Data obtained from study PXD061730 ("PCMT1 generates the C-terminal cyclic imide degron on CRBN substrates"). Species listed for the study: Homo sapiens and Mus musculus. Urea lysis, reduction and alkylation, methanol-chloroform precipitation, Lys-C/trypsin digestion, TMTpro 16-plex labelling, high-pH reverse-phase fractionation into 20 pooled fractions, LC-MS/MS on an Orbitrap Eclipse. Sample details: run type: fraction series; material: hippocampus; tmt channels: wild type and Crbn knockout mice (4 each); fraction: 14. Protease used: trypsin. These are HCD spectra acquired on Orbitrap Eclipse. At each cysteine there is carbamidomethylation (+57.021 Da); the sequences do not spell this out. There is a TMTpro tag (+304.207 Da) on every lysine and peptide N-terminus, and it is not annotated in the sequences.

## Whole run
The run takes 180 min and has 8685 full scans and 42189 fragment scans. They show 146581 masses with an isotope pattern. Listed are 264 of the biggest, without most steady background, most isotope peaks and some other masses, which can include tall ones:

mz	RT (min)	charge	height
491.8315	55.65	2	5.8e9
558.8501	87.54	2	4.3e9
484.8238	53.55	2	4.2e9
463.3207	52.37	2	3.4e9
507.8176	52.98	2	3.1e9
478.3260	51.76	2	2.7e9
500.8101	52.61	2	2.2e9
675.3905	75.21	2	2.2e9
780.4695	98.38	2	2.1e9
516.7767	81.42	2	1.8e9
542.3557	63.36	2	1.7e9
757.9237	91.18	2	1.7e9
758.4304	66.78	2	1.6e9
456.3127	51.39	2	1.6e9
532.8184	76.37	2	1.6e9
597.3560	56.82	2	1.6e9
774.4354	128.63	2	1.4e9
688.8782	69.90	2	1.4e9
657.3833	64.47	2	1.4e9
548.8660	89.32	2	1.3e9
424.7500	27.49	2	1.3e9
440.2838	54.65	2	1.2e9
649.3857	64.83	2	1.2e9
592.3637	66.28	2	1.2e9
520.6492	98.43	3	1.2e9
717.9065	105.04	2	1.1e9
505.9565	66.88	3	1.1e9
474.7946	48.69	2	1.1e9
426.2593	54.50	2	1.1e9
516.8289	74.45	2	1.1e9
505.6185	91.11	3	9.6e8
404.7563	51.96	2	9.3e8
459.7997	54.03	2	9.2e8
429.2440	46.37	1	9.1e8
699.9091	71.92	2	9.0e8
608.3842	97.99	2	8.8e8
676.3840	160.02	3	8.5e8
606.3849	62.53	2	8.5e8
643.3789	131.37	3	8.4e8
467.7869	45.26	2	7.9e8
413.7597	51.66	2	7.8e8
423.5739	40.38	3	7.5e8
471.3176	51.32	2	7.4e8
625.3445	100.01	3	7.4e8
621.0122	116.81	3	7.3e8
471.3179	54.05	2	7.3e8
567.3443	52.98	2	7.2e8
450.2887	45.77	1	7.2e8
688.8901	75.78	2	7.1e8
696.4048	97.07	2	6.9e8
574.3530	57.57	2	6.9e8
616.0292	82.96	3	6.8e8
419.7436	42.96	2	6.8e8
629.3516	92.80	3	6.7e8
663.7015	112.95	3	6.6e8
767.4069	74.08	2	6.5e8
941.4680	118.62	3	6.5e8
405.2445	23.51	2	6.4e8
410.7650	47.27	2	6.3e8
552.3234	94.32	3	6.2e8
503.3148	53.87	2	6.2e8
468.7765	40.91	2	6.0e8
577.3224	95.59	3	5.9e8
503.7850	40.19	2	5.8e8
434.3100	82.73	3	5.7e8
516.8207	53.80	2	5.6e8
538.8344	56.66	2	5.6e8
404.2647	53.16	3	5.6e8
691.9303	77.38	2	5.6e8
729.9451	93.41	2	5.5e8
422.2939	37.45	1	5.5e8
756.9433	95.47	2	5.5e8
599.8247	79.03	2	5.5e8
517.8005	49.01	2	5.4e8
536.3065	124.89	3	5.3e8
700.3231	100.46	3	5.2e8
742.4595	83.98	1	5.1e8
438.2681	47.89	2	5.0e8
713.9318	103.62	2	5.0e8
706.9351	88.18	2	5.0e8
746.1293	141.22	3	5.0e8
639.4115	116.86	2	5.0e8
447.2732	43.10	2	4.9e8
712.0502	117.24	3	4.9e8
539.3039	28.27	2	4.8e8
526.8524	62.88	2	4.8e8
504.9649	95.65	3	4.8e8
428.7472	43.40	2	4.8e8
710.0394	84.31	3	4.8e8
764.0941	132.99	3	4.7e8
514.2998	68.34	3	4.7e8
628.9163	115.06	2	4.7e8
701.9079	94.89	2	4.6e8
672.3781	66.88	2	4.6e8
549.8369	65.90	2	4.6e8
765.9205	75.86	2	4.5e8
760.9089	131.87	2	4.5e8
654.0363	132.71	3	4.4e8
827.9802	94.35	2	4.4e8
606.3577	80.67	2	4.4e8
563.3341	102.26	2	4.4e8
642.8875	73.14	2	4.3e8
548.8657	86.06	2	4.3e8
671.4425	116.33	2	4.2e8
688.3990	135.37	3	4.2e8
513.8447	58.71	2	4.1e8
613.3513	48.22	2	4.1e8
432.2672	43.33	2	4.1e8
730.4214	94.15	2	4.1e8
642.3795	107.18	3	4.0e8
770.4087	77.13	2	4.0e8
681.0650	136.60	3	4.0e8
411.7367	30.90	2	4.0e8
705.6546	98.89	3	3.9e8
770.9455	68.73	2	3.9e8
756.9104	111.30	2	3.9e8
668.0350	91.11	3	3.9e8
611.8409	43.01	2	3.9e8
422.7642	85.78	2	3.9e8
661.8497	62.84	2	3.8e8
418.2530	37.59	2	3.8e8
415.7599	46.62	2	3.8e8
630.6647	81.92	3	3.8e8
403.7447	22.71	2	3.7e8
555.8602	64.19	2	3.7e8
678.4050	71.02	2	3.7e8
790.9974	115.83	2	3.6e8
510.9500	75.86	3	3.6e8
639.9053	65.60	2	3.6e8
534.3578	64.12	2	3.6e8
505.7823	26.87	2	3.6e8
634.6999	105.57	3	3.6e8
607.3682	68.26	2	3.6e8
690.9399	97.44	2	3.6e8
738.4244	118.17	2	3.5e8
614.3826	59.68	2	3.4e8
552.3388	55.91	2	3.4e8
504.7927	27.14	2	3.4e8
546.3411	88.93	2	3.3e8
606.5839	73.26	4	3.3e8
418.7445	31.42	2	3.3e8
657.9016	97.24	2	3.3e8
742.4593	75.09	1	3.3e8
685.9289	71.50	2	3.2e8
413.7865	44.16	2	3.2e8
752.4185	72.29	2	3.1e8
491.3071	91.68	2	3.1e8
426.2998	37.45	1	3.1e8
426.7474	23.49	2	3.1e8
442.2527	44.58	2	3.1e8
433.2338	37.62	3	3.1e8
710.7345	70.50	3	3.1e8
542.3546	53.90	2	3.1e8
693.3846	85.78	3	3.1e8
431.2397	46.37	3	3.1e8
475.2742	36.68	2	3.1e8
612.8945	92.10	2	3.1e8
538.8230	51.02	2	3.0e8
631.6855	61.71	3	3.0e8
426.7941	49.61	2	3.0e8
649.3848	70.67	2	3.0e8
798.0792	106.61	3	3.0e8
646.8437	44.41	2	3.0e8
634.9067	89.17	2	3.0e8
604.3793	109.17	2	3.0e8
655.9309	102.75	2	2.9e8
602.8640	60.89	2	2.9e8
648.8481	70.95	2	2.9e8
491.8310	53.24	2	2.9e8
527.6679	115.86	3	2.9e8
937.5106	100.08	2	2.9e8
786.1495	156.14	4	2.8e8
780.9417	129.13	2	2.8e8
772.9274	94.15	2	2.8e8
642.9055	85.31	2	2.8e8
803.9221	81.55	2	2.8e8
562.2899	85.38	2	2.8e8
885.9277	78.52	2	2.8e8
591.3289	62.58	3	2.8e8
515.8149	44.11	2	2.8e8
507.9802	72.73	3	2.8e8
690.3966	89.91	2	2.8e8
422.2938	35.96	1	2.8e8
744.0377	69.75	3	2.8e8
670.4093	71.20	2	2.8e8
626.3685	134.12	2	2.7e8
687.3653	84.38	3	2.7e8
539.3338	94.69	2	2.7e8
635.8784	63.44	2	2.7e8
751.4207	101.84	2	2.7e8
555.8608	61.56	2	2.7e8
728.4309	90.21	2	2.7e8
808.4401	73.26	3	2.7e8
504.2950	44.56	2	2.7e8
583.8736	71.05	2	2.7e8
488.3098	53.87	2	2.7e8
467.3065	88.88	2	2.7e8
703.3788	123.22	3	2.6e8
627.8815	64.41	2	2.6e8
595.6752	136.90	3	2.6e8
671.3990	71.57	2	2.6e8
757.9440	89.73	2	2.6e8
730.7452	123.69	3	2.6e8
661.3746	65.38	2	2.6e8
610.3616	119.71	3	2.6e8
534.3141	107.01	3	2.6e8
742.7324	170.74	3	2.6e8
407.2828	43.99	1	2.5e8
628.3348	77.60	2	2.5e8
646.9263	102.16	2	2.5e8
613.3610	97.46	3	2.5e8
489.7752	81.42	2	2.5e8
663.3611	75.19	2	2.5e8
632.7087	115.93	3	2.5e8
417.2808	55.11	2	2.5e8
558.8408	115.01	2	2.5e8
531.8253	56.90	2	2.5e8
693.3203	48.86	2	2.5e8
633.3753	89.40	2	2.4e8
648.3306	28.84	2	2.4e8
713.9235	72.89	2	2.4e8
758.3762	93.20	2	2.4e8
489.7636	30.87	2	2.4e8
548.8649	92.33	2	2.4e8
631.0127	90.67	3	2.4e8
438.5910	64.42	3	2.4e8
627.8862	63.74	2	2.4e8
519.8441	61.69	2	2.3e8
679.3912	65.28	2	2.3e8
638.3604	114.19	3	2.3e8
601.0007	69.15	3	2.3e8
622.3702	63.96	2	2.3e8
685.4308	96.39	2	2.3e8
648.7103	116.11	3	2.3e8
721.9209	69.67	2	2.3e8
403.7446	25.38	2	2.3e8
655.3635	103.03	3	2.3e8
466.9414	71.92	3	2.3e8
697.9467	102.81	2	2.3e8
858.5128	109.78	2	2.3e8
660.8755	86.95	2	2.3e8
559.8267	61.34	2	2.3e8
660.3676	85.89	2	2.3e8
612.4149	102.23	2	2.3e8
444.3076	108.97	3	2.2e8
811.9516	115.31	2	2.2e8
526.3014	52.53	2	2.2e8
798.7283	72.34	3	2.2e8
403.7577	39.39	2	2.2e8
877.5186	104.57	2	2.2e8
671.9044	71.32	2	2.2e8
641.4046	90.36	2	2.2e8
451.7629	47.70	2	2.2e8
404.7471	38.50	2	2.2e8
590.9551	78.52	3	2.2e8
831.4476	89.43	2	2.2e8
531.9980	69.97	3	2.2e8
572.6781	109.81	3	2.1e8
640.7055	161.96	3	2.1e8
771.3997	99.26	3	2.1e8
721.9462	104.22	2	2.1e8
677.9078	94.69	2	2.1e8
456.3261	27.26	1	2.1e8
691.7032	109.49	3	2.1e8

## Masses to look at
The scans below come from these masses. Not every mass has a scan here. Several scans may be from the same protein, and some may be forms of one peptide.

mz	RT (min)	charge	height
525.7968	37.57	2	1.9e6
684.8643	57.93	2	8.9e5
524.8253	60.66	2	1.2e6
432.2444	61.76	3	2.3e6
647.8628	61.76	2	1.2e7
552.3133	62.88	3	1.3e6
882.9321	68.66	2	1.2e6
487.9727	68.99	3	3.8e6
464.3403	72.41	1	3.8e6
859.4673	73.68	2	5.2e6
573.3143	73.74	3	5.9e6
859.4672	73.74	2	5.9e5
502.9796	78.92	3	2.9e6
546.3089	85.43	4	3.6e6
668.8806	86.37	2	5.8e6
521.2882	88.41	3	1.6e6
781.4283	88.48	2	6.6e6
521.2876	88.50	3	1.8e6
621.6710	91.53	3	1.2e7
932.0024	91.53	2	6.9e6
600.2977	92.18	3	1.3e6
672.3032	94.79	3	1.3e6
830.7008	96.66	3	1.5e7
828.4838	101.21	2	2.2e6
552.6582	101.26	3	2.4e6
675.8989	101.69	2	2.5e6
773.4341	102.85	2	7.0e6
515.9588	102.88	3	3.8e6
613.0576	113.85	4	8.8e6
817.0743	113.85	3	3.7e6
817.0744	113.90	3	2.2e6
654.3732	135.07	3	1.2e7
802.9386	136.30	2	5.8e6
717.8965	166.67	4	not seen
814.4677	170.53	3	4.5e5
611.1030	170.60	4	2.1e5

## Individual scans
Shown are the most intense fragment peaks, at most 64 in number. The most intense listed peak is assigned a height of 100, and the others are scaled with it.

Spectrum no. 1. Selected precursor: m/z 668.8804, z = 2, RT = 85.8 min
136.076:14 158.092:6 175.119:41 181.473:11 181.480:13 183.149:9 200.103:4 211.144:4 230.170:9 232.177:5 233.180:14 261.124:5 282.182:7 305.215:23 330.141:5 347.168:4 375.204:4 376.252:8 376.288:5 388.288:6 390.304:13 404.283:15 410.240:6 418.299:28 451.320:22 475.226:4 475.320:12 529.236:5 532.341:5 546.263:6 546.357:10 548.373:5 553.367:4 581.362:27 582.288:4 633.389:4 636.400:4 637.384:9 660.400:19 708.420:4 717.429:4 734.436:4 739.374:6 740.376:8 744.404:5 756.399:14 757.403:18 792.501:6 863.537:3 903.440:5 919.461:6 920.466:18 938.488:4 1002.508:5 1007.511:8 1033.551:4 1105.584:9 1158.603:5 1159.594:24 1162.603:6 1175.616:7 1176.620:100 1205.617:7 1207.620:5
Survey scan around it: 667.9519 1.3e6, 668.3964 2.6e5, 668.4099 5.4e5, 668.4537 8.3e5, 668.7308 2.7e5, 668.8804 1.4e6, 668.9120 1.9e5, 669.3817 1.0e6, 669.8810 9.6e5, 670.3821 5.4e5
Marked peaks: 175.119 [y1], 347.168 [y3], 475.226 [y4], 546.263 [y5], 756.399 [y7], 919.461 [y8], 418.299 [b1], 581.362 [b2], 158.092 [y1-NH3], 330.141 [y3-NH3], 529.236 [y5-NH3], 739.374 [y7-NH3], 660.400 [b3-H2O], 390.304 [a1], 553.367 [a2], 282.182 [internal PIA], 410.240 [internal PIAQ], 582.288 [internal PIAQGD], 136.076 [Imm-Y], 305.215 [tag ion]
Proposed sequence: LYPIAQGDR (almost certain, 99%)
Protein: Carbonic anhydrase 7 (Ca7, Q9ERQ8)

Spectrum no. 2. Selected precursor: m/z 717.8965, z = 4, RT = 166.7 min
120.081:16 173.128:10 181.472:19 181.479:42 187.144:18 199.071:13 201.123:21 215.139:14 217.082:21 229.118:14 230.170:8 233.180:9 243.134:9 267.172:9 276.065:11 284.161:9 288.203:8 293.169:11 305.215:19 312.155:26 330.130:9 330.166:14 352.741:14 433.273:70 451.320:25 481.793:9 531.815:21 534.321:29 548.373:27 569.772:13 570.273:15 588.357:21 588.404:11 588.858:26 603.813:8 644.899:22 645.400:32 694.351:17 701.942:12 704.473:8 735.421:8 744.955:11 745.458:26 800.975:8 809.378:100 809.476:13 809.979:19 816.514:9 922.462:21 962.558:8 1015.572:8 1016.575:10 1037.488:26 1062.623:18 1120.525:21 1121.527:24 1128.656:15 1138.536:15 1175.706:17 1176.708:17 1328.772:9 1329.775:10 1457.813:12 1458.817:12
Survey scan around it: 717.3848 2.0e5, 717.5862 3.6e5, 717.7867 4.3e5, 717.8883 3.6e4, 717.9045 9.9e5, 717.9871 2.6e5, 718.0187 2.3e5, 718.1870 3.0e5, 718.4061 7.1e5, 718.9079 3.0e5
Marked peaks: 451.320 [y1], 548.373 [y2], 704.473 [y3], 352.741 [y3^2], 1062.623 [y7], 531.815 [y7^2], 1175.706 [y8], 588.357 [y8^2], 644.899 [y9^2], 744.955 [y11^2], 809.476 [y12^2], 433.273 [b1], 534.321 [b2], 694.351 [b3], 809.378 [b4], 922.462 [b5], 1037.488 [b6], 1138.536 [b7], 1120.525 [b7-H2O], 173.128 [internal SL-CO], 187.144 [internal TL-CO], 199.071 [internal DT-H2O], 201.123 [internal SL], 215.139 [internal TL], 217.082 [internal DT], 229.118 [internal DL], 243.134 [internal LE], 276.065 [internal CD], 312.155 [internal LDT-H2O], 330.166 [internal LDT], 305.215 [tag ion], 588.858 [y8^2 iso1], 645.400 [y9^2 iso1], 809.979 [y12^2 iso1], 1121.527 [b7-H2O iso1], 1176.708 [y8 iso1]
Proposed sequence: QTCDLDTLESLLLTAADRPK (almost certain, 99%)
Protein: UDP-glucose:glycoprotein glucosyltransferase 1 (Uggt1, Q6P5E4)

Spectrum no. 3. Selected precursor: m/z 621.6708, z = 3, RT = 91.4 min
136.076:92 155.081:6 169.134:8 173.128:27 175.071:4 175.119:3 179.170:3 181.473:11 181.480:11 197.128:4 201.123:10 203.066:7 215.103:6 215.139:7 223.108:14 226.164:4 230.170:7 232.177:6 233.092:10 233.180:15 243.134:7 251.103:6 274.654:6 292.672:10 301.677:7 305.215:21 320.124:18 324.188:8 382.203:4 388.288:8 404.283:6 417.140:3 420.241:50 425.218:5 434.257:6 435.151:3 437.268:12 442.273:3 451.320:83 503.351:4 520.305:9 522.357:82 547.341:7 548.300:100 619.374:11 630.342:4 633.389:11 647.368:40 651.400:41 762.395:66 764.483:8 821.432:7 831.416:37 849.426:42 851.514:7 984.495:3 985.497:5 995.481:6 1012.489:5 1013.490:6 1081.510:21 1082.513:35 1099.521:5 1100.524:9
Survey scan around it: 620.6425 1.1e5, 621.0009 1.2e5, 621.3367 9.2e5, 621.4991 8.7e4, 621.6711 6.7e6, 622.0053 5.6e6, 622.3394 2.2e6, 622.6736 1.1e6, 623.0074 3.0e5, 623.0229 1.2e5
Marked peaks: 451.320 [y1], 226.164 [y1^2], 522.357 [y2], 651.400 [y3], 764.483 [y4], 851.514 [y5], 420.241 [b1], 548.300 [b2], 647.368 [b3], 762.395 [b4], 849.426 [b5], 1012.489 [b6], 1099.521 [b7], 633.389 [y3-H2O], 630.342 [b3-NH3], 831.416 [b5-H2O], 1081.510 [b7-H2O], 520.305 [a2], 619.374 [a3], 821.432 [a5], 984.495 [a6], 173.128 [internal SL-CO], 175.071 [internal DS-CO], 201.123 [internal SL], 203.066 [internal DS], 215.103 [internal VD], 215.139 [internal LE-CO], 223.108 [internal SY-CO], 233.092 [internal SY-H2O], 243.134 [internal LE], 251.103 [internal SY], 136.076 [Imm-Y], 305.215 [tag ion]
Proposed sequence: DQVDSYSLEAK (almost certain, 99%)
Protein: Echinoderm microtubule-associated protein-like 1 (Eml1, Q05BC3)

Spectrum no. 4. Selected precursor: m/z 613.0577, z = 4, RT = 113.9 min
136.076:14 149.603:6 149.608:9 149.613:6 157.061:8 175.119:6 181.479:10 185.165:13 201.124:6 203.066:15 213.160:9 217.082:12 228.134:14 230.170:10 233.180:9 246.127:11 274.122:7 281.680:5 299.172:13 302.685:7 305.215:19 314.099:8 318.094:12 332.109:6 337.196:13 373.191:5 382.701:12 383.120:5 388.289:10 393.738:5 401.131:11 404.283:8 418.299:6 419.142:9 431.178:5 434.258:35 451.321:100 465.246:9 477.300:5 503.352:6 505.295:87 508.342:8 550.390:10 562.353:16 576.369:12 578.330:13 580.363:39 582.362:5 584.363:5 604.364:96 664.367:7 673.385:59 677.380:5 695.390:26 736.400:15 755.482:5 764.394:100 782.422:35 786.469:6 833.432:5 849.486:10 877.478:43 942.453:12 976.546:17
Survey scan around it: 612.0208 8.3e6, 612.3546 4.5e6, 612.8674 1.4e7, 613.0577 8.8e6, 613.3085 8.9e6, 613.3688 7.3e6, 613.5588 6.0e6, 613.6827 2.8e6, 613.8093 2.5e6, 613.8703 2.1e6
Marked peaks: 451.321 [y1], 580.363 [y2], 695.390 [y3], 782.422 [y4], 942.453 [y5], 434.258 [b1], 505.295 [b2], 604.364 [b3], 764.394 [b4], 877.478 [b5], 976.546 [b6], 562.353 [y2-H2O], 281.680 [y2-H2O^2], 677.380 [y3-H2O], 477.300 [a2], 576.369 [a3], 736.400 [a4], 849.486 [a5], 185.165 [internal IV-CO], 201.124 [internal LS], 203.066 [internal SD], 213.160 [internal IV], 217.082 [internal DT], 246.127 [internal CI-CO], 274.122 [internal CI], 314.099 [internal DDT-H2O], 318.094 [internal SDD], 332.109 [internal DDT], 373.191 [internal VCI], 419.142 [internal SDDT], 431.178 [internal LSDD], 305.215 [tag ion]
Proposed sequence: EAVCIVLSDDTCSDEK (almost certain, 99%)
Protein: Transitional endoplasmic reticulum ATPase (Vcp, Q01853)

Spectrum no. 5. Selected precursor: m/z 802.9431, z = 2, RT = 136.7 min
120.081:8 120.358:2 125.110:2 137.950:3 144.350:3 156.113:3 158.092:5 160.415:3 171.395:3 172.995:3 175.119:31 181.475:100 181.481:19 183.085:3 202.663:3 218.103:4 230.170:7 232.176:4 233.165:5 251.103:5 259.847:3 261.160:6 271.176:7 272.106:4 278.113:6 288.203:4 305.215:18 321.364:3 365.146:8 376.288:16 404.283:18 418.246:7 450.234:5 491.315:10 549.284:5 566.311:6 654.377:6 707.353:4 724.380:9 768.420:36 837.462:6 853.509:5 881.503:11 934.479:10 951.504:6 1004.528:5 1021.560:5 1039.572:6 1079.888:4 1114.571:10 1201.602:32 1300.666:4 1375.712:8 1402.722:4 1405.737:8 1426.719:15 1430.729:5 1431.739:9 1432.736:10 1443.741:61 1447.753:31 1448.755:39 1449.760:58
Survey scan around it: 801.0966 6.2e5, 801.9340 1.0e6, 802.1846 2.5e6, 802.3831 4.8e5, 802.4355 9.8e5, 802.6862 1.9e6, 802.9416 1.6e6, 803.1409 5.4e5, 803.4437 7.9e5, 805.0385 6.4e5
Marked peaks: 175.119 [y1], 288.203 [y2], 566.311 [y4], 724.380 [y6], 837.462 [y7], 951.504 [y8], 1114.571 [y9], 1201.602 [y10], 404.283 [b1], 491.315 [b2], 654.377 [b3], 768.420 [b4], 881.503 [b5], 1039.572 [b7], 158.092 [y1-NH3], 271.176 [y2-NH3], 418.246 [y3-NH3], 549.284 [y4-NH3], 707.353 [y6-NH3], 934.479 [y8-NH3], 1021.560 [b7-H2O], 1300.666 [b9-NH3], 376.288 [a1], 853.509 [a5], 365.146 [internal SYN], 120.081 [Imm-F], 305.215 [tag ion]
Proposed sequence: VSYNIGTMFLR (almost certain, 99%)
Protein: Guanylate cyclase soluble subunit alpha-2 (Gucy1a2, F8VQK3)

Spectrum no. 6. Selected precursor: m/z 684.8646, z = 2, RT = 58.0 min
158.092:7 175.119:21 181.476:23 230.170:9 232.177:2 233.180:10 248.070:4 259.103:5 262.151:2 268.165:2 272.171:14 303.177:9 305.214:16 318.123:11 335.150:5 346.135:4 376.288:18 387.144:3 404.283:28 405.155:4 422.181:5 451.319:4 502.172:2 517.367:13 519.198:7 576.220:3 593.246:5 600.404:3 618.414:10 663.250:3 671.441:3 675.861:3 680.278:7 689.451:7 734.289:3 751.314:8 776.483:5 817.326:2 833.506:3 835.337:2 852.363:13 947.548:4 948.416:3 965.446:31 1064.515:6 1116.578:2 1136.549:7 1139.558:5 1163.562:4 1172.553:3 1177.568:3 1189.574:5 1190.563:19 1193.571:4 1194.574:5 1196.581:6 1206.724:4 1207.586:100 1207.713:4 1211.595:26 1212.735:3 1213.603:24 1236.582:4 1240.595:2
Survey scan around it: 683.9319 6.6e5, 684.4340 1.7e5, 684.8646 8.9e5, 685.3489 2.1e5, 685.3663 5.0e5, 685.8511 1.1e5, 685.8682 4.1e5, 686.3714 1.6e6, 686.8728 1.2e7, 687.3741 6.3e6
Marked peaks: 175.119 [y1], 335.150 [y2], 422.181 [y3], 593.246 [y5], 680.278 [y6], 751.314 [y7], 852.363 [y8], 965.446 [y9], 404.283 [b1], 517.367 [b2], 618.414 [b3], 689.451 [b4], 776.483 [b5], 833.506 [b6], 947.548 [b7], 158.092 [y1-NH3], 318.123 [y2-NH3], 405.155 [y3-NH3], 519.198 [y4-NH3], 576.220 [y5-NH3], 663.250 [y6-NH3], 734.289 [y7-NH3], 835.337 [y8-NH3], 948.416 [y9-NH3], 600.404 [b3-H2O], 671.441 [b4-H2O], 376.288 [a1], 675.861 [p-H2O^2], 248.070 [internal SC], 259.103 [internal SGN], 346.135 [internal SGNS], 305.214 [tag ion]
Proposed sequence: VLTASGNSCR (almost certain, 99%)
Protein: THO complex subunit 6 homolog (Thoc6, Q5U4D9)

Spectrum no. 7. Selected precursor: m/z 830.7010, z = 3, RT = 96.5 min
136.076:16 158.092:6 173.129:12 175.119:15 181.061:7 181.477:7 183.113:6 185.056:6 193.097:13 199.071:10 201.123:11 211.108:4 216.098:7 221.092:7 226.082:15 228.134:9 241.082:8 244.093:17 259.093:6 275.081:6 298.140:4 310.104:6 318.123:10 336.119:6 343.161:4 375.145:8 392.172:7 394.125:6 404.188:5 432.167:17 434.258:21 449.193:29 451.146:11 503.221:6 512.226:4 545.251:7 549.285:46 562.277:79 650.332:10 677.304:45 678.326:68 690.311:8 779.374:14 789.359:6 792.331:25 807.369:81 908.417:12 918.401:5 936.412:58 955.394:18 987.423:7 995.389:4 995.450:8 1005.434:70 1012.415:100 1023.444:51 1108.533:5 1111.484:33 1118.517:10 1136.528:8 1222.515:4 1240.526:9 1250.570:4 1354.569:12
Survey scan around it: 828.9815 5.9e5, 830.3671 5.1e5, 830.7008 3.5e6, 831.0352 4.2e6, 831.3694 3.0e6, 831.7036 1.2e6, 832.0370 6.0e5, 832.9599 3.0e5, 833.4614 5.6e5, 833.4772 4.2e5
Marked peaks: 175.119 [y1], 392.172 [y3], 449.193 [y4], 562.277 [y5], 677.304 [y6], 792.331 [y7], 955.394 [y8], 1012.415 [y9], 1111.484 [y10], 1240.526 [y11], 1354.569 [y12], 434.258 [b1], 549.285 [b2], 678.326 [b3], 807.369 [b4], 936.412 [b5], 1023.444 [b6], 1136.528 [b7], 1250.570 [b8], 158.092 [y1-NH3], 318.123 [y2-NH3], 375.145 [y3-NH3], 432.167 [y4-NH3], 545.251 [y5-NH3], 995.389 [y9-NH3], 1222.515 [y11-H2O], 789.359 [b4-H2O], 918.401 [b5-H2O], 1005.434 [b6-H2O], 1118.517 [b7-H2O], 650.332 [a3], 779.374 [a4], 908.417 [a5], 995.450 [a6], 1108.533 [a7], 173.129 [internal SL-CO], 183.113 [internal SL-H2O], 193.097 [internal GY-CO], 201.123 [internal SL], 216.098 [internal NE-CO], 221.092 [internal GY], 226.082 [internal NE-H2O], 228.134 [internal LN], 241.082 [internal EE-H2O], 244.093 [internal NE], 259.093 [internal EE], 275.081 [internal GGC], 336.119 [internal GYD], 343.161 [internal NEV], 394.125 [internal YDD], 451.146 [internal GYDD], 136.076 [Imm-Y]
Proposed sequence: EDEEESLNEVGYDDIGGCR (almost certain, 99%)
Protein: Transitional endoplasmic reticulum ATPase (Vcp, Q01853)

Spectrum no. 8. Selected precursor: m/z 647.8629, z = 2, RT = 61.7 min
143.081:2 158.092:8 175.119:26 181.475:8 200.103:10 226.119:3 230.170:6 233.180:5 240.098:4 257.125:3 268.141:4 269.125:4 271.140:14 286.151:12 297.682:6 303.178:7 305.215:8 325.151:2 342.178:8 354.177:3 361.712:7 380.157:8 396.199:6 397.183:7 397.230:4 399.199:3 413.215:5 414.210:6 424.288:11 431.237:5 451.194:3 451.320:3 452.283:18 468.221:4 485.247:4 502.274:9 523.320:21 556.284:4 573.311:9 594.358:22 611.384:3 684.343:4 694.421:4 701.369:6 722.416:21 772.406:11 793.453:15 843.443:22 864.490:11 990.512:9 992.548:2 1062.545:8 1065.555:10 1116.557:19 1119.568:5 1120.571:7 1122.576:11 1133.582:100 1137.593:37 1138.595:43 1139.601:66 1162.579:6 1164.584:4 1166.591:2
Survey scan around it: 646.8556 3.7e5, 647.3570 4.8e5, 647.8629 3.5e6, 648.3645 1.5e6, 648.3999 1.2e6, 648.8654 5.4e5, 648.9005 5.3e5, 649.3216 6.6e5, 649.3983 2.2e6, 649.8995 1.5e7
Marked peaks: 175.119 [y1], 303.178 [y2], 431.237 [y3], 502.274 [y4], 573.311 [y5], 701.369 [y6], 772.406 [y7], 843.443 [y8], 452.283 [b1], 523.320 [b2], 594.358 [b3], 722.416 [b4], 793.453 [b5], 864.490 [b6], 992.548 [b7], 158.092 [y1-NH3], 286.151 [y2-NH3], 414.210 [y3-NH3], 485.247 [y4-NH3], 556.284 [y5-NH3], 684.343 [y6-NH3], 424.288 [a1], 694.421 [a4], 271.140 [internal AAQ], 342.178 [internal AAQA], 399.199 [internal QAAQ], 305.215 [tag ion]
Proposed sequence: FAAQAAQQR (almost certain, 99%)
Protein: Copine-1 (Cpne1, Q8C166)

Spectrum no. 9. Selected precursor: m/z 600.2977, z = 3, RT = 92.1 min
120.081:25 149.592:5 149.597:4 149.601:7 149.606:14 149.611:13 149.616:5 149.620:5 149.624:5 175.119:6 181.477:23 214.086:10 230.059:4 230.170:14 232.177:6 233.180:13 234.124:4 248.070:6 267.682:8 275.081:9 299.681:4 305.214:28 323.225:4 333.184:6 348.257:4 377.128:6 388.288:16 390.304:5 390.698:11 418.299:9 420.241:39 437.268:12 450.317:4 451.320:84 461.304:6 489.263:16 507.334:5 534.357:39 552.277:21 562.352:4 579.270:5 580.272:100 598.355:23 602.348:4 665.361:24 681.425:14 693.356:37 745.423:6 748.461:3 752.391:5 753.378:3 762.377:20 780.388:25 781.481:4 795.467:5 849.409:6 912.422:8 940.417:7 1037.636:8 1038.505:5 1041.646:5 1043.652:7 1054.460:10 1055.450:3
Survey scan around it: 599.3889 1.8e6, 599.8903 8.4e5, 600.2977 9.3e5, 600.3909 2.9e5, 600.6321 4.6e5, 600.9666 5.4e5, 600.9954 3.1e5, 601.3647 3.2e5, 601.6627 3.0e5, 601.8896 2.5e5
Marked peaks: 451.320 [y1], 598.355 [y2], 299.681 [y2^2], 745.423 [y3], 420.241 [b1], 580.272 [b2], 693.356 [b3], 780.388 [b4], 940.417 [b5], 1054.460 [b6], 534.357 [y2-CH4SO], 267.682 [y2-CH4SO^2], 681.425 [y3-CH4SO], 795.467 [y4-CH4SO], 762.377 [b4-H2O], 552.277 [a2], 665.361 [a3], 752.391 [a4], 912.422 [a5], 230.059 [internal SC-H2O], 248.070 [internal SC], 275.081 [internal CN], 120.081 [Imm-F], 305.214 [tag ion]
Proposed sequence: DCISCNFM[+15.9949]K (almost certain, 99%)
Protein: Inactive dipeptidyl peptidase 10 (Dpp10, Q6NXK7)

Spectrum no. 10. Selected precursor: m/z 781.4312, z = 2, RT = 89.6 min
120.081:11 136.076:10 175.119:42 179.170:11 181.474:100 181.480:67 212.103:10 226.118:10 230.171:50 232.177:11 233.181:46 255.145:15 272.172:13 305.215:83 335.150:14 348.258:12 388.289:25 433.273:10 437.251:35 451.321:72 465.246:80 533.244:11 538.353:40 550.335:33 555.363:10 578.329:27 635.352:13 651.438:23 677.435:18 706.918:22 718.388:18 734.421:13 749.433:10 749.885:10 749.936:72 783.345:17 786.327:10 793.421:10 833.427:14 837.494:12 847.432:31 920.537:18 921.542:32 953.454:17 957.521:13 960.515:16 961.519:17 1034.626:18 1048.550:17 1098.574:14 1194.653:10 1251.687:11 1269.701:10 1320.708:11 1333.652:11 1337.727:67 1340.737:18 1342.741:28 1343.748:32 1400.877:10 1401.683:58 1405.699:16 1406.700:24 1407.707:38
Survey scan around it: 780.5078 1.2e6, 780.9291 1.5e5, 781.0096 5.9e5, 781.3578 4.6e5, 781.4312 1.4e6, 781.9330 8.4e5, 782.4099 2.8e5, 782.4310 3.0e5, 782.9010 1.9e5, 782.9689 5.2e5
Marked peaks: 451.321 [y1], 538.353 [y2], 651.438 [y3], 465.246 [b1], 578.329 [b2], 635.352 [b3], 920.537 [y6-CH4SO], 718.388 [b4-CH4SO], 847.432 [b5-CH4SO], 960.515 [b6-CH4SO], 437.251 [a1], 550.335 [a2], 749.433 [p-CH4SO^2], 305.215 [tag ion], 961.519 [b6-CH4SO iso1]
Proposed sequence: CIGM[+15.9949]ELSK (almost certain, 99%)
Protein: Oxysterol-binding protein-related protein 1 (Osbpl1a, Q91XL9)

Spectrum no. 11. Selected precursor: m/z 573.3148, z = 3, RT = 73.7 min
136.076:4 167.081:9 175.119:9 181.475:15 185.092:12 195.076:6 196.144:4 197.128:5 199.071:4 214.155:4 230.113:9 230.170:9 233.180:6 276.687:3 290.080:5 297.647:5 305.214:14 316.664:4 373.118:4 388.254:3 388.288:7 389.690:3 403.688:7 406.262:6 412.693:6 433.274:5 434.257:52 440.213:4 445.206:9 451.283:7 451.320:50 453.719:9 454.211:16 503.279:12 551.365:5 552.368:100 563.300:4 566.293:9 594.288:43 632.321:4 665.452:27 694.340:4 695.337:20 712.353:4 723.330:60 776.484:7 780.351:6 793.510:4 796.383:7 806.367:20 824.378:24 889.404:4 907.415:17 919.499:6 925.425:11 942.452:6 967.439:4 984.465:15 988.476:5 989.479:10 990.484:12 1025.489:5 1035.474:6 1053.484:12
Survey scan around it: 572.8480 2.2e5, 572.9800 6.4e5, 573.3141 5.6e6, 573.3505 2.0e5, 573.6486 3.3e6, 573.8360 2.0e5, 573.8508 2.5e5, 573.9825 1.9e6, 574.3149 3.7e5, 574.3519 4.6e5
Marked peaks: 451.320 [y1], 552.368 [y2], 276.687 [y2^2], 665.452 [y3], 793.510 [y4], 434.257 [b1], 594.288 [b2], 723.330 [b3], 824.378 [b4], 925.425 [b5], 1053.484 [b6], 776.484 [y4-NH3], 388.254 [y4-H2O^2], 806.367 [b4-H2O], 907.415 [b5-H2O], 1035.474 [b6-H2O], 406.262 [a1], 566.293 [a2], 695.337 [a3], 796.383 [a4], 1025.489 [a6], 230.113 [internal TQ], 290.080 [internal CE], 305.214 [tag ion]
Proposed sequence: ECETTQITK (almost certain, 99%)
Protein: Guanylate cyclase soluble subunit alpha-2 (Gucy1a2, F8VQK3)

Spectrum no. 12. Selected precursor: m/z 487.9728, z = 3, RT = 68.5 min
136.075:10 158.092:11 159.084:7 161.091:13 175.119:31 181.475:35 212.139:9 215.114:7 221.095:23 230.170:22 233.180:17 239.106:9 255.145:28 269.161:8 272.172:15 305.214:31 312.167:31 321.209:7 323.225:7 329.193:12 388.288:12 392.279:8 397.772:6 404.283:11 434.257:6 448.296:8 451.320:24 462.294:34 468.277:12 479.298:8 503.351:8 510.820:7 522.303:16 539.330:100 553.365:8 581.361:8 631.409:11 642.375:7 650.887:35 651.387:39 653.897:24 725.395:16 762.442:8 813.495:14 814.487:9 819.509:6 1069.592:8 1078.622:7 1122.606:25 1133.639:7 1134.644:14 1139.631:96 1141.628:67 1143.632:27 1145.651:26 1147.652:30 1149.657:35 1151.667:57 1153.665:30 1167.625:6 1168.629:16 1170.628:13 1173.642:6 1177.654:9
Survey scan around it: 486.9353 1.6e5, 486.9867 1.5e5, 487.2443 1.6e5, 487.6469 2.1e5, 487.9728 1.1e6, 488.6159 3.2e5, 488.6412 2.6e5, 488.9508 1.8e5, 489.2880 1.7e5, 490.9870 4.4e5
Marked peaks: 175.119 [y1], 272.172 [y2], 329.193 [y3], 539.330 [y5], 725.395 [y7], 397.772 [b2^2], 462.294 [b3^2], 510.820 [b4^2], 158.092 [y1-NH3], 255.145 [y2-NH3], 312.167 [y3-NH3], 522.303 [y5-NH3], 305.214 [tag ion]
Proposed sequence: KGEPLGPR (almost certain, 99%)
Protein: Brefeldin A-inhibited guanine nucleotide-exchange protein 3 (Arfgef3, Q3UGY8)

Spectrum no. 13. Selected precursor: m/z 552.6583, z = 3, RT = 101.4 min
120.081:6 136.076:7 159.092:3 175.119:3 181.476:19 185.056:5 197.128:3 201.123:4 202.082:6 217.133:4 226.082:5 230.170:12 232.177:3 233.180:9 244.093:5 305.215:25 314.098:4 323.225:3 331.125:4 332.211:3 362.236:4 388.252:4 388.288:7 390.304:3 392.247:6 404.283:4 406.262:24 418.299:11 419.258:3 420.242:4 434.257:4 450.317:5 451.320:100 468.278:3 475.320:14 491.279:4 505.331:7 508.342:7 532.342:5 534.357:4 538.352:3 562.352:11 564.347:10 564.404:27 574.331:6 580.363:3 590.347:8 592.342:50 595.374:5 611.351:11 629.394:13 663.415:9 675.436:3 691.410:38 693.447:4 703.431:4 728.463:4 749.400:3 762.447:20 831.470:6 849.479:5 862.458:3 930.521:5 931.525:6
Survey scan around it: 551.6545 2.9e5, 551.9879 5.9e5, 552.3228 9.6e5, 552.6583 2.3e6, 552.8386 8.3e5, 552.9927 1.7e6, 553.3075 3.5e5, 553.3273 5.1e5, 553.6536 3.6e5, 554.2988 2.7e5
Marked peaks: 451.320 [y1], 564.404 [y2], 693.447 [y3], 406.262 [b1], 592.342 [b2], 691.410 [b3], 762.447 [b4], 849.479 [b5], 675.436 [y3-H2O], 574.331 [b2-H2O], 831.470 [b5-H2O], 564.347 [a2], 663.415 [a3], 202.082 [internal SN], 226.082 [internal NE-H2O], 244.093 [internal NE], 331.125 [internal SNE], 159.092 [Imm-W], 305.215 [tag ion]
Proposed sequence: TWVASNEIK (almost certain, 99%)
Protein: CCR4-NOT transcription complex subunit 3 (Cnot3, Q8K0V4)

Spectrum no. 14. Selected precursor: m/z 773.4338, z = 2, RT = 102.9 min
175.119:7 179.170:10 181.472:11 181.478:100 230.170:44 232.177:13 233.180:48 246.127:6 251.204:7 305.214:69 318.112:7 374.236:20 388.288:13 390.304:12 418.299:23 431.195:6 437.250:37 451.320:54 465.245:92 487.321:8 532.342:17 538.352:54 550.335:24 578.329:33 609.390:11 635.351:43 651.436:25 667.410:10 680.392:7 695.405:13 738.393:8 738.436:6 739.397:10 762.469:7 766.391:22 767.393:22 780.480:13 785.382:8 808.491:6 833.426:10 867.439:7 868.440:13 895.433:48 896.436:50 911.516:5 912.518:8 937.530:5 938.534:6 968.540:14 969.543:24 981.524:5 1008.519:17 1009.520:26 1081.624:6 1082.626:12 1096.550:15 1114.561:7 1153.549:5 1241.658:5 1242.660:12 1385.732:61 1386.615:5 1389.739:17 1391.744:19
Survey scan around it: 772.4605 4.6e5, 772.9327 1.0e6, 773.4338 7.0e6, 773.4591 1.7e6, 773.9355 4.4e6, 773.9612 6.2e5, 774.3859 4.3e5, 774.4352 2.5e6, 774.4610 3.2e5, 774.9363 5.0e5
Against scan 10, this peptide measures about 15.99 Da lighter. Recurring here: that scan's b1, b2, b3, y1, y2 and y3.
Marked peaks: 451.320 [y1], 538.352 [y2], 651.436 [y3], 780.480 [y4], 911.516 [y5], 968.540 [y6], 1081.624 [y7], 465.245 [b1], 578.329 [b2], 635.351 [b3], 766.391 [b4], 895.433 [b5], 1008.519 [b6], 762.469 [y4-H2O], 437.250 [a1], 550.335 [a2], 738.393 [a4], 867.439 [a5], 318.112 [internal GME], 431.195 [internal IGME], 305.214 [tag ion], 896.436 [b5 iso1]
Proposed sequence: CIGMELSK (almost certain, 99%)
Protein: Oxysterol-binding protein-related protein 1 (Osbpl1a, Q91XL9)
Apparently also in the isolation window: LNYIEGTK, charge 2, m/z 773.46; its peaks: 532.342 [b2], 609.390 [y3], 695.405 [b3], 738.436 [y4], 808.491 [b4], 937.530 [b5]

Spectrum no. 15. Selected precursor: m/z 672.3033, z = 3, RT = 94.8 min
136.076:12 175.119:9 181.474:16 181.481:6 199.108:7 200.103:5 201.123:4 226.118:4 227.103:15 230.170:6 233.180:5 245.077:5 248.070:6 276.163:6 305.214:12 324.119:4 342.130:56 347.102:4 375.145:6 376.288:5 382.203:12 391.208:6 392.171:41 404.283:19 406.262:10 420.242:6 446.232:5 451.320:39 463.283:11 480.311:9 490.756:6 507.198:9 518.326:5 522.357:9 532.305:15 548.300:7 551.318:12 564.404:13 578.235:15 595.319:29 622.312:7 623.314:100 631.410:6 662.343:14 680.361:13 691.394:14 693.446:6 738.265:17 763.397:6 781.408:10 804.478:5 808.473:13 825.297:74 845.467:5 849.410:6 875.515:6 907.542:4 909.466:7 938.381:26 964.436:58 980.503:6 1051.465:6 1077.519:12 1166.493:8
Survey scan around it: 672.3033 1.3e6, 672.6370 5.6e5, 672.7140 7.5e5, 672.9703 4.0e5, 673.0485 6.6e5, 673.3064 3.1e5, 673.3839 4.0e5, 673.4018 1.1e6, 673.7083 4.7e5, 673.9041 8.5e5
Marked peaks: 175.119 [y1], 392.171 [y3], 507.198 [y4], 578.235 [y5], 738.265 [y6], 825.297 [y7], 938.381 [y8], 1051.465 [y9], 1166.493 [y10], 406.262 [b1], 463.283 [b2], 623.314 [b3], 849.410 [b5], 964.436 [b6], 1077.519 [b7], 375.145 [y3-NH3], 595.319 [a3], 199.108 [internal PE-CO], 201.123 [internal IS], 227.103 [internal PE], 245.077 [internal ED], 248.070 [internal SC], 324.119 [internal PED-H2O], 342.130 [internal PED], 347.102 [internal CAD], 305.214 [tag ion]
Proposed sequence: TGCPEDLISCADCGR (almost certain, 99%)
Protein: Zinc finger protein neuro-d4 (Dpf1, Q9QX66)

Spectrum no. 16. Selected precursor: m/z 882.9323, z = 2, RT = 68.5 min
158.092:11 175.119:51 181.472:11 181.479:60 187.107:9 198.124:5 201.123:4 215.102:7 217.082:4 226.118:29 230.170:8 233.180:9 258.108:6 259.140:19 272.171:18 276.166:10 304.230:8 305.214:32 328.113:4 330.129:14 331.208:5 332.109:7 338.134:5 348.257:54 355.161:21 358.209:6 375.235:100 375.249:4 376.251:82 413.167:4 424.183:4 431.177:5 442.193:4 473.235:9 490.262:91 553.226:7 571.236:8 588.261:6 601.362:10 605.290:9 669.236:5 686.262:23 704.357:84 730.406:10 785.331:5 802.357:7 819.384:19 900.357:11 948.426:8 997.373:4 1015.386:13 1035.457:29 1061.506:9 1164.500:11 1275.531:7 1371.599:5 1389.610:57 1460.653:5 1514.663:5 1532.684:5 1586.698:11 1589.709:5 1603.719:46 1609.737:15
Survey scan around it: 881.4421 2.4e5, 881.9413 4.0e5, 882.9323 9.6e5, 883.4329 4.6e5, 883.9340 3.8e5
Marked peaks: 175.119 [y1], 276.166 [y2], 375.235 [y3], 490.262 [y4], 605.290 [y5], 704.357 [y6], 819.384 [y7], 948.426 [y8], 1035.457 [y9], 1164.500 [y10], 1389.610 [y12], 376.251 [b1], 601.362 [b3], 730.406 [b4], 1061.506 [b7], 158.092 [y1-NH3], 259.140 [y2-NH3], 358.209 [y3-NH3], 473.235 [y4-NH3], 588.261 [y5-NH3], 802.357 [y7-NH3], 1275.531 [y11-NH3], 1371.599 [y12-H2O], 348.257 [a1], 187.107 [internal DV-CO], 198.124 [internal PQ-CO], 201.123 [internal VT], 215.102 [internal DV], 217.082 [internal ES], 226.118 [internal PQ], 258.108 [internal QE], 330.129 [internal DVD], 332.109 [internal SED], 355.161 [internal PQE], 431.177 [internal SEDV], 442.193 [internal PQES], 571.236 [internal PQESE], 686.262 [internal PQESED], 305.214 [tag ion]
Proposed sequence: APQESEDVDDVTR (almost certain, 99%)
Protein: RNA-binding motif protein, X-linked 2 (Rbmx2, Q8R0F5)

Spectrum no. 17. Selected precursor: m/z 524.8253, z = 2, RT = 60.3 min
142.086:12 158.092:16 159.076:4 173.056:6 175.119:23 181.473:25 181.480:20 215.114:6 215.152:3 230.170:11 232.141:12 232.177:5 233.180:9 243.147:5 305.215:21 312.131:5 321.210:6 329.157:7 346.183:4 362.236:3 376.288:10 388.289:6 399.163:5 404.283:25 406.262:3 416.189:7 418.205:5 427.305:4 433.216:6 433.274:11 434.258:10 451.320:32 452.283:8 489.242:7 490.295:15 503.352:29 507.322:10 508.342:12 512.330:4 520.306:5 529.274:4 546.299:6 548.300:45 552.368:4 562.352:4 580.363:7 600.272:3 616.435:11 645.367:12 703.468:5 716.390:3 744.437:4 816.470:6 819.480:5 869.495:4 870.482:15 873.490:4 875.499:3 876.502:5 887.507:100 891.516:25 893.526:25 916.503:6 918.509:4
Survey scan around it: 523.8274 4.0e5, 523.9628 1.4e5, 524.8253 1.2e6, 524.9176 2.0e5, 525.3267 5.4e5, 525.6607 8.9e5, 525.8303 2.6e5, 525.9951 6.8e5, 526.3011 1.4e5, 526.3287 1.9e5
Marked peaks: 175.119 [y1], 232.141 [y2], 346.183 [y3], 433.216 [y4], 546.299 [y5], 645.367 [y6], 404.283 [b1], 503.352 [b2], 616.435 [b3], 703.468 [b4], 158.092 [y1-NH3], 215.114 [y2-NH3], 329.157 [y3-NH3], 416.189 [y4-NH3], 529.274 [y5-NH3], 376.288 [a1], 305.215 [tag ion]
Proposed sequence: VVISNGR (almost certain, 99%)
Protein: UDP-glucose:glycoprotein glucosyltransferase 1 (Uggt1, Q6P5E4)

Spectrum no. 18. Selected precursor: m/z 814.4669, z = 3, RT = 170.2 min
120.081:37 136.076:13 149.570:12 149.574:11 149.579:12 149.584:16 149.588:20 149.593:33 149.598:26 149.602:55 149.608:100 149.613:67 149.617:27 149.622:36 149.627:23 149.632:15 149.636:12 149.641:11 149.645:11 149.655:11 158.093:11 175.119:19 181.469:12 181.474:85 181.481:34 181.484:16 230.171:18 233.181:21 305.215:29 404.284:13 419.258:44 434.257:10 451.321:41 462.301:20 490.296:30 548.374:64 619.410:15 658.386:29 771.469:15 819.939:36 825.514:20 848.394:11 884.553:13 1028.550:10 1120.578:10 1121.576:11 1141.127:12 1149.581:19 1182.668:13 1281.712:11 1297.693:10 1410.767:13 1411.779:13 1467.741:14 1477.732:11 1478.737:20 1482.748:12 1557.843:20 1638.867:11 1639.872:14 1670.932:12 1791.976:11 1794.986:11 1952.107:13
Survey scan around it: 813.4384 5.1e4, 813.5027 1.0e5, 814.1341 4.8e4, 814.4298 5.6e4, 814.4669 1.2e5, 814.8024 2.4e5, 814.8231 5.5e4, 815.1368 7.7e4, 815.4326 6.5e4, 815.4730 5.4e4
Marked peaks: 451.321 [y1], 548.374 [y2], 619.410 [y3], 1297.693 [y9], 1557.843 [y11], 1670.932 [y12], 1952.107 [y15], 419.258 [b1], 490.296 [b2], 658.386 [b4], 771.469 [b5], 884.553 [b6], 1281.712 [b9], 1410.767 [b10], 1638.867 [b12], 462.301 [a2], 120.081 [Imm-F], 305.215 [tag ion], 1411.779 [b10 iso1], 1639.872 [b12 iso1]
Proposed sequence: NAPAIIFIDELDAIAPK and a sodium ion in place of a proton (+21.982 Da), position not fixed by the fragments (highly likely, 90%)
Protein: Transitional endoplasmic reticulum ATPase (Vcp, Q01853)

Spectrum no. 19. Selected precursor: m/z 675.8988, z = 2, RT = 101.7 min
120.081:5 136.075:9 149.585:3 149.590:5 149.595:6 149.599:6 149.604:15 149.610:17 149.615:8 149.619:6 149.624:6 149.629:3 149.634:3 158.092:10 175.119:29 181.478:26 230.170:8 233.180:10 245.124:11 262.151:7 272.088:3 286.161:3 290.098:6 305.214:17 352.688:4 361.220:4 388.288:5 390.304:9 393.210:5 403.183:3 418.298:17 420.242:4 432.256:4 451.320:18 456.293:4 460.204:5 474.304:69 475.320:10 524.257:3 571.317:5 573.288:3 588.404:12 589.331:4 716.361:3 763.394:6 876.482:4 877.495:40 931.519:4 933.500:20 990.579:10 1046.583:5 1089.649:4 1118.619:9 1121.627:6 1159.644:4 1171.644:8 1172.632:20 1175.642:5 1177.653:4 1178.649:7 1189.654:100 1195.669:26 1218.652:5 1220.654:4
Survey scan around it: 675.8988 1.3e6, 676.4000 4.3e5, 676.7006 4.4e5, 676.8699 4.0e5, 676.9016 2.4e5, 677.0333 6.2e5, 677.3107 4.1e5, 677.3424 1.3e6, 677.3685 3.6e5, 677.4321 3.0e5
Marked peaks: 175.119 [y1], 262.151 [y2], 361.220 [y3], 474.304 [y4], 589.331 [y5], 763.394 [y7], 876.482 [y8], 933.500 [y9], 418.298 [b1], 475.320 [b2], 588.404 [b3], 877.495 [b6], 990.579 [b7], 1089.649 [b8], 158.092 [y1-NH3], 245.124 [y2-NH3], 456.293 [y4-H2O], 571.317 [y5-H2O], 286.161 [y5-H2O^2], 390.304 [a1], 272.088 [internal SSD-H2O], 290.098 [internal SSD], 403.183 [internal LSSD], 305.214 [tag ion]
Proposed sequence: LGLSSDLVSR (almost certain, 99%)
Protein: Protein mono-ADP-ribosyltransferase PARP12 (Parp12, Q8BZ20)

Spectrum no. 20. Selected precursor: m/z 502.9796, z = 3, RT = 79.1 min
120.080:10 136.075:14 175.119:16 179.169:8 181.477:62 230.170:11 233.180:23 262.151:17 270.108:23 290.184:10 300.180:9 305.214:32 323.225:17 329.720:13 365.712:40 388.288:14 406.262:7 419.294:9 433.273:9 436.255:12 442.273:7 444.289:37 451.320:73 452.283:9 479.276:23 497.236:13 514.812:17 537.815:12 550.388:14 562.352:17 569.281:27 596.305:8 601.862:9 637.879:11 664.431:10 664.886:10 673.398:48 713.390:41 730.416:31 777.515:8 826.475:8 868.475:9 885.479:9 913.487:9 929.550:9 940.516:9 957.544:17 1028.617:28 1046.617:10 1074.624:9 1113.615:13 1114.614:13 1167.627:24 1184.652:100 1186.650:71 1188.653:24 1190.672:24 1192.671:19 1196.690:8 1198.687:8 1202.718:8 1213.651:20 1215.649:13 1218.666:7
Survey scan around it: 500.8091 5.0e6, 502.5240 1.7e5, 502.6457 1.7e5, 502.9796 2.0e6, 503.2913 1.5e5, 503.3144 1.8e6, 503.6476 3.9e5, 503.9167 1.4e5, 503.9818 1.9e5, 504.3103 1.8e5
Marked peaks: 451.320 [y1], 550.388 [y2], 664.431 [y3], 777.515 [y4], 1046.617 [y7], 730.416 [b4], 365.712 [b4^2], 957.544 [b6], 479.276 [b6^2], 514.812 [y7-H2O^2], 713.390 [b4-NH3], 826.475 [b5-NH3], 940.516 [b6-NH3], 929.550 [a6], 270.108 [internal PGD], 497.236 [internal PGDLN], 596.305 [internal PGDLNV], 305.214 [tag ion]
Proposed sequence: RPGDLNVK (almost certain, 99%)
Protein: SWI/SNF-related matrix-associated actin-dependent regulator of chromatin subfamily D member 2 (Smarcd2, Q99JR8)

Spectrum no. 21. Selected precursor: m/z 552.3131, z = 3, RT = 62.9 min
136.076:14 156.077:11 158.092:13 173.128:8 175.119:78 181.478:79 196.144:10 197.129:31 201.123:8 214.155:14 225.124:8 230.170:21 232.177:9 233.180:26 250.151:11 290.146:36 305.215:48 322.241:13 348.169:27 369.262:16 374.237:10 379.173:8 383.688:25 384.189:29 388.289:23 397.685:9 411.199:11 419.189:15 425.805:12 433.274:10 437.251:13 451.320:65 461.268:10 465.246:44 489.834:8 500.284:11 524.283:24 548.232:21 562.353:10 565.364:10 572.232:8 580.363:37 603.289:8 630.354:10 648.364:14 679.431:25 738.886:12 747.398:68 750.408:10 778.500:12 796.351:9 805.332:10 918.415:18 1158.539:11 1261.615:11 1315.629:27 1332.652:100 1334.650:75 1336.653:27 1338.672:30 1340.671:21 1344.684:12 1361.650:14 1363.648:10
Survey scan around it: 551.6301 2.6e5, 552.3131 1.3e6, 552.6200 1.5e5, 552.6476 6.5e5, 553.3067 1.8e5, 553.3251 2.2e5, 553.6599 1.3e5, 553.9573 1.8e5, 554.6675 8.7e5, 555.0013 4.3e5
Marked peaks: 175.119 [y1], 290.146 [y2], 419.189 [y3], 548.232 [y4], 805.332 [y6], 918.415 [y7], 369.262 [b1^2], 425.805 [b2^2], 489.834 [b3^2], 158.092 [y1-NH3], 305.215 [tag ion]
Proposed sequence: KLQEEEDR (almost certain, 99%)
Protein: Ubiquitin carboxyl-terminal hydrolase MINDY-2 (Mindy2, Q6PDI6) (or a close relative)

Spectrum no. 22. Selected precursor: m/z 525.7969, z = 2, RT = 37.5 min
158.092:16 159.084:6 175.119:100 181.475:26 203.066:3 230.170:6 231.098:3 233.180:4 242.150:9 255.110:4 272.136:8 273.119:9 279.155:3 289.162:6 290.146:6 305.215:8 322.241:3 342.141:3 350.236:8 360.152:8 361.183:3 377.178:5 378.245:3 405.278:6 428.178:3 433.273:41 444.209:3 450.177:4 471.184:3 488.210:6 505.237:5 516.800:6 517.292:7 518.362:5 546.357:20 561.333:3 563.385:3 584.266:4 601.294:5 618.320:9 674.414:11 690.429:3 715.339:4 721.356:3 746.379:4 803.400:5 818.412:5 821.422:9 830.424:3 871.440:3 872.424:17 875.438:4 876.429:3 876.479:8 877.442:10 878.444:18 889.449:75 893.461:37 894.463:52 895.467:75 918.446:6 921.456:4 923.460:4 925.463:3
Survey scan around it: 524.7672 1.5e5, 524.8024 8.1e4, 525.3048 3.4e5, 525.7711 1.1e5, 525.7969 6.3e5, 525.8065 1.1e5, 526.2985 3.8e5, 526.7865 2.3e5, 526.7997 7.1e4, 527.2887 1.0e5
Marked peaks: 175.119 [y1], 290.146 [y2], 361.183 [y3], 505.237 [y5], 618.320 [y6], 433.273 [b1], 546.357 [b2], 876.479 [b6], 158.092 [y1-NH3], 272.136 [y2-H2O], 273.119 [y2-NH3], 488.210 [y5-NH3], 601.294 [y6-NH3], 405.278 [a1], 518.362 [a2], 305.215 [tag ion]
Proposed sequence: QLSGADR (about even, 60%)
Protein: Kelch domain containing 7B (Klhdc7b, A0A286YD60), if the peptide is right

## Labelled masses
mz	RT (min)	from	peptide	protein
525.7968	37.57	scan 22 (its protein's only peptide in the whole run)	QLSGADR (uncertain)	Klhdc7b, if the peptide is right (rests on one peptide)
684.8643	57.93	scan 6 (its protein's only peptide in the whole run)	VLTASGNSCR	Thoc6 (rests on one peptide)
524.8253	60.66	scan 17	VVISNGR	Uggt1
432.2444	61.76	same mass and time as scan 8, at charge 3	FAAQAAQQR	Cpne1
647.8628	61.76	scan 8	FAAQAAQQR	Cpne1
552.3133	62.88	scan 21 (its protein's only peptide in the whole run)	KLQEEEDR	Mindy2 (or a close relative) (rests on one peptide)
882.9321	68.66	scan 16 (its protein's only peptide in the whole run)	APQESEDVDDVTR	Rbmx2 (rests on one peptide)
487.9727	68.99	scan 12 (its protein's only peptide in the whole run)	KGEPLGPR	Arfgef3 (rests on one peptide)
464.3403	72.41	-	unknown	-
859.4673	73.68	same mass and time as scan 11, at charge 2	ECETTQITK	Gucy1a2
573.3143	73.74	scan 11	ECETTQITK	Gucy1a2
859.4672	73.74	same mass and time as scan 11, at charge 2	ECETTQITK	Gucy1a2
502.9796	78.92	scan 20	RPGDLNVK	Smarcd2
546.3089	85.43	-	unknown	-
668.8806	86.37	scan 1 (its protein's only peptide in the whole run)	LYPIAQGDR	Ca7 (rests on one peptide)
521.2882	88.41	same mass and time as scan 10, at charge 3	CIGM[+15.9949]ELSK	Osbpl1a
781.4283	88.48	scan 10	CIGM[+15.9949]ELSK	Osbpl1a
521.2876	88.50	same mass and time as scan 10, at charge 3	CIGM[+15.9949]ELSK	Osbpl1a
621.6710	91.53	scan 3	DQVDSYSLEAK	Eml1
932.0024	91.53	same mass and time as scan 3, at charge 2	DQVDSYSLEAK	Eml1
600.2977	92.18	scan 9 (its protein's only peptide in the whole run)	DCISCNFM[+15.9949]K	Dpp10 (rests on one peptide)
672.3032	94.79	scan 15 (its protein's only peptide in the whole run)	TGCPEDLISCADCGR	Dpf1 (rests on one peptide)
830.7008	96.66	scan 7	EDEEESLNEVGYDDIGGCR	Vcp
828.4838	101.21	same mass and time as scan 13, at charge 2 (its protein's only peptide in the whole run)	TWVASNEIK	Cnot3 (rests on one peptide)
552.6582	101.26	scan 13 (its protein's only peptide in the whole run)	TWVASNEIK	Cnot3 (rests on one peptide)
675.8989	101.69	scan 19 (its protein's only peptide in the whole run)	LGLSSDLVSR	Parp12 (rests on one peptide)
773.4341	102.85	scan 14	CIGMELSK	Osbpl1a
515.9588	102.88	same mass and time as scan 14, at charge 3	CIGMELSK	Osbpl1a
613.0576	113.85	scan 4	EAVCIVLSDDTCSDEK	Vcp
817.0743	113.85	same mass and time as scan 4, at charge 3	EAVCIVLSDDTCSDEK	Vcp
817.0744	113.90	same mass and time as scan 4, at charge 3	EAVCIVLSDDTCSDEK	Vcp
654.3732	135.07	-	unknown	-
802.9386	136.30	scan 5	VSYNIGTMFLR	Gucy1a2
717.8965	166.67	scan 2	QTCDLDTLESLLLTAADRPK	Uggt1
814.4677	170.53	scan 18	NAPAIIFIDELDAIAPK + a sodium ion in place of a proton (+21.982 Da) (site open)	Vcp
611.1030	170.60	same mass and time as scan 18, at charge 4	NAPAIIFIDELDAIAPK with a sodium ion in place of a proton (+21.982 Da); the site is not settled	Vcp

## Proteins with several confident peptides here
- Scans 2 and 17: 2 peptides of UDP-glucose:glycoprotein glucosyltransferase 1 (Uggt1, Q6P5E4). These scans cover residues 157-176 and 892-898 of its 1551 residues.
- Scans 4, 7 and 18: 3 peptides of Transitional endoplasmic reticulum ATPase (Vcp, Q01853). These scans cover residues 66-81, 192-210 and 296-312 of its 806 residues.
- Scans 5 and 11: 2 peptides of Guanylate cyclase soluble subunit alpha-2 (Gucy1a2, F8VQK3). These scans cover residues 293-301 and 716-726 of its 730 residues.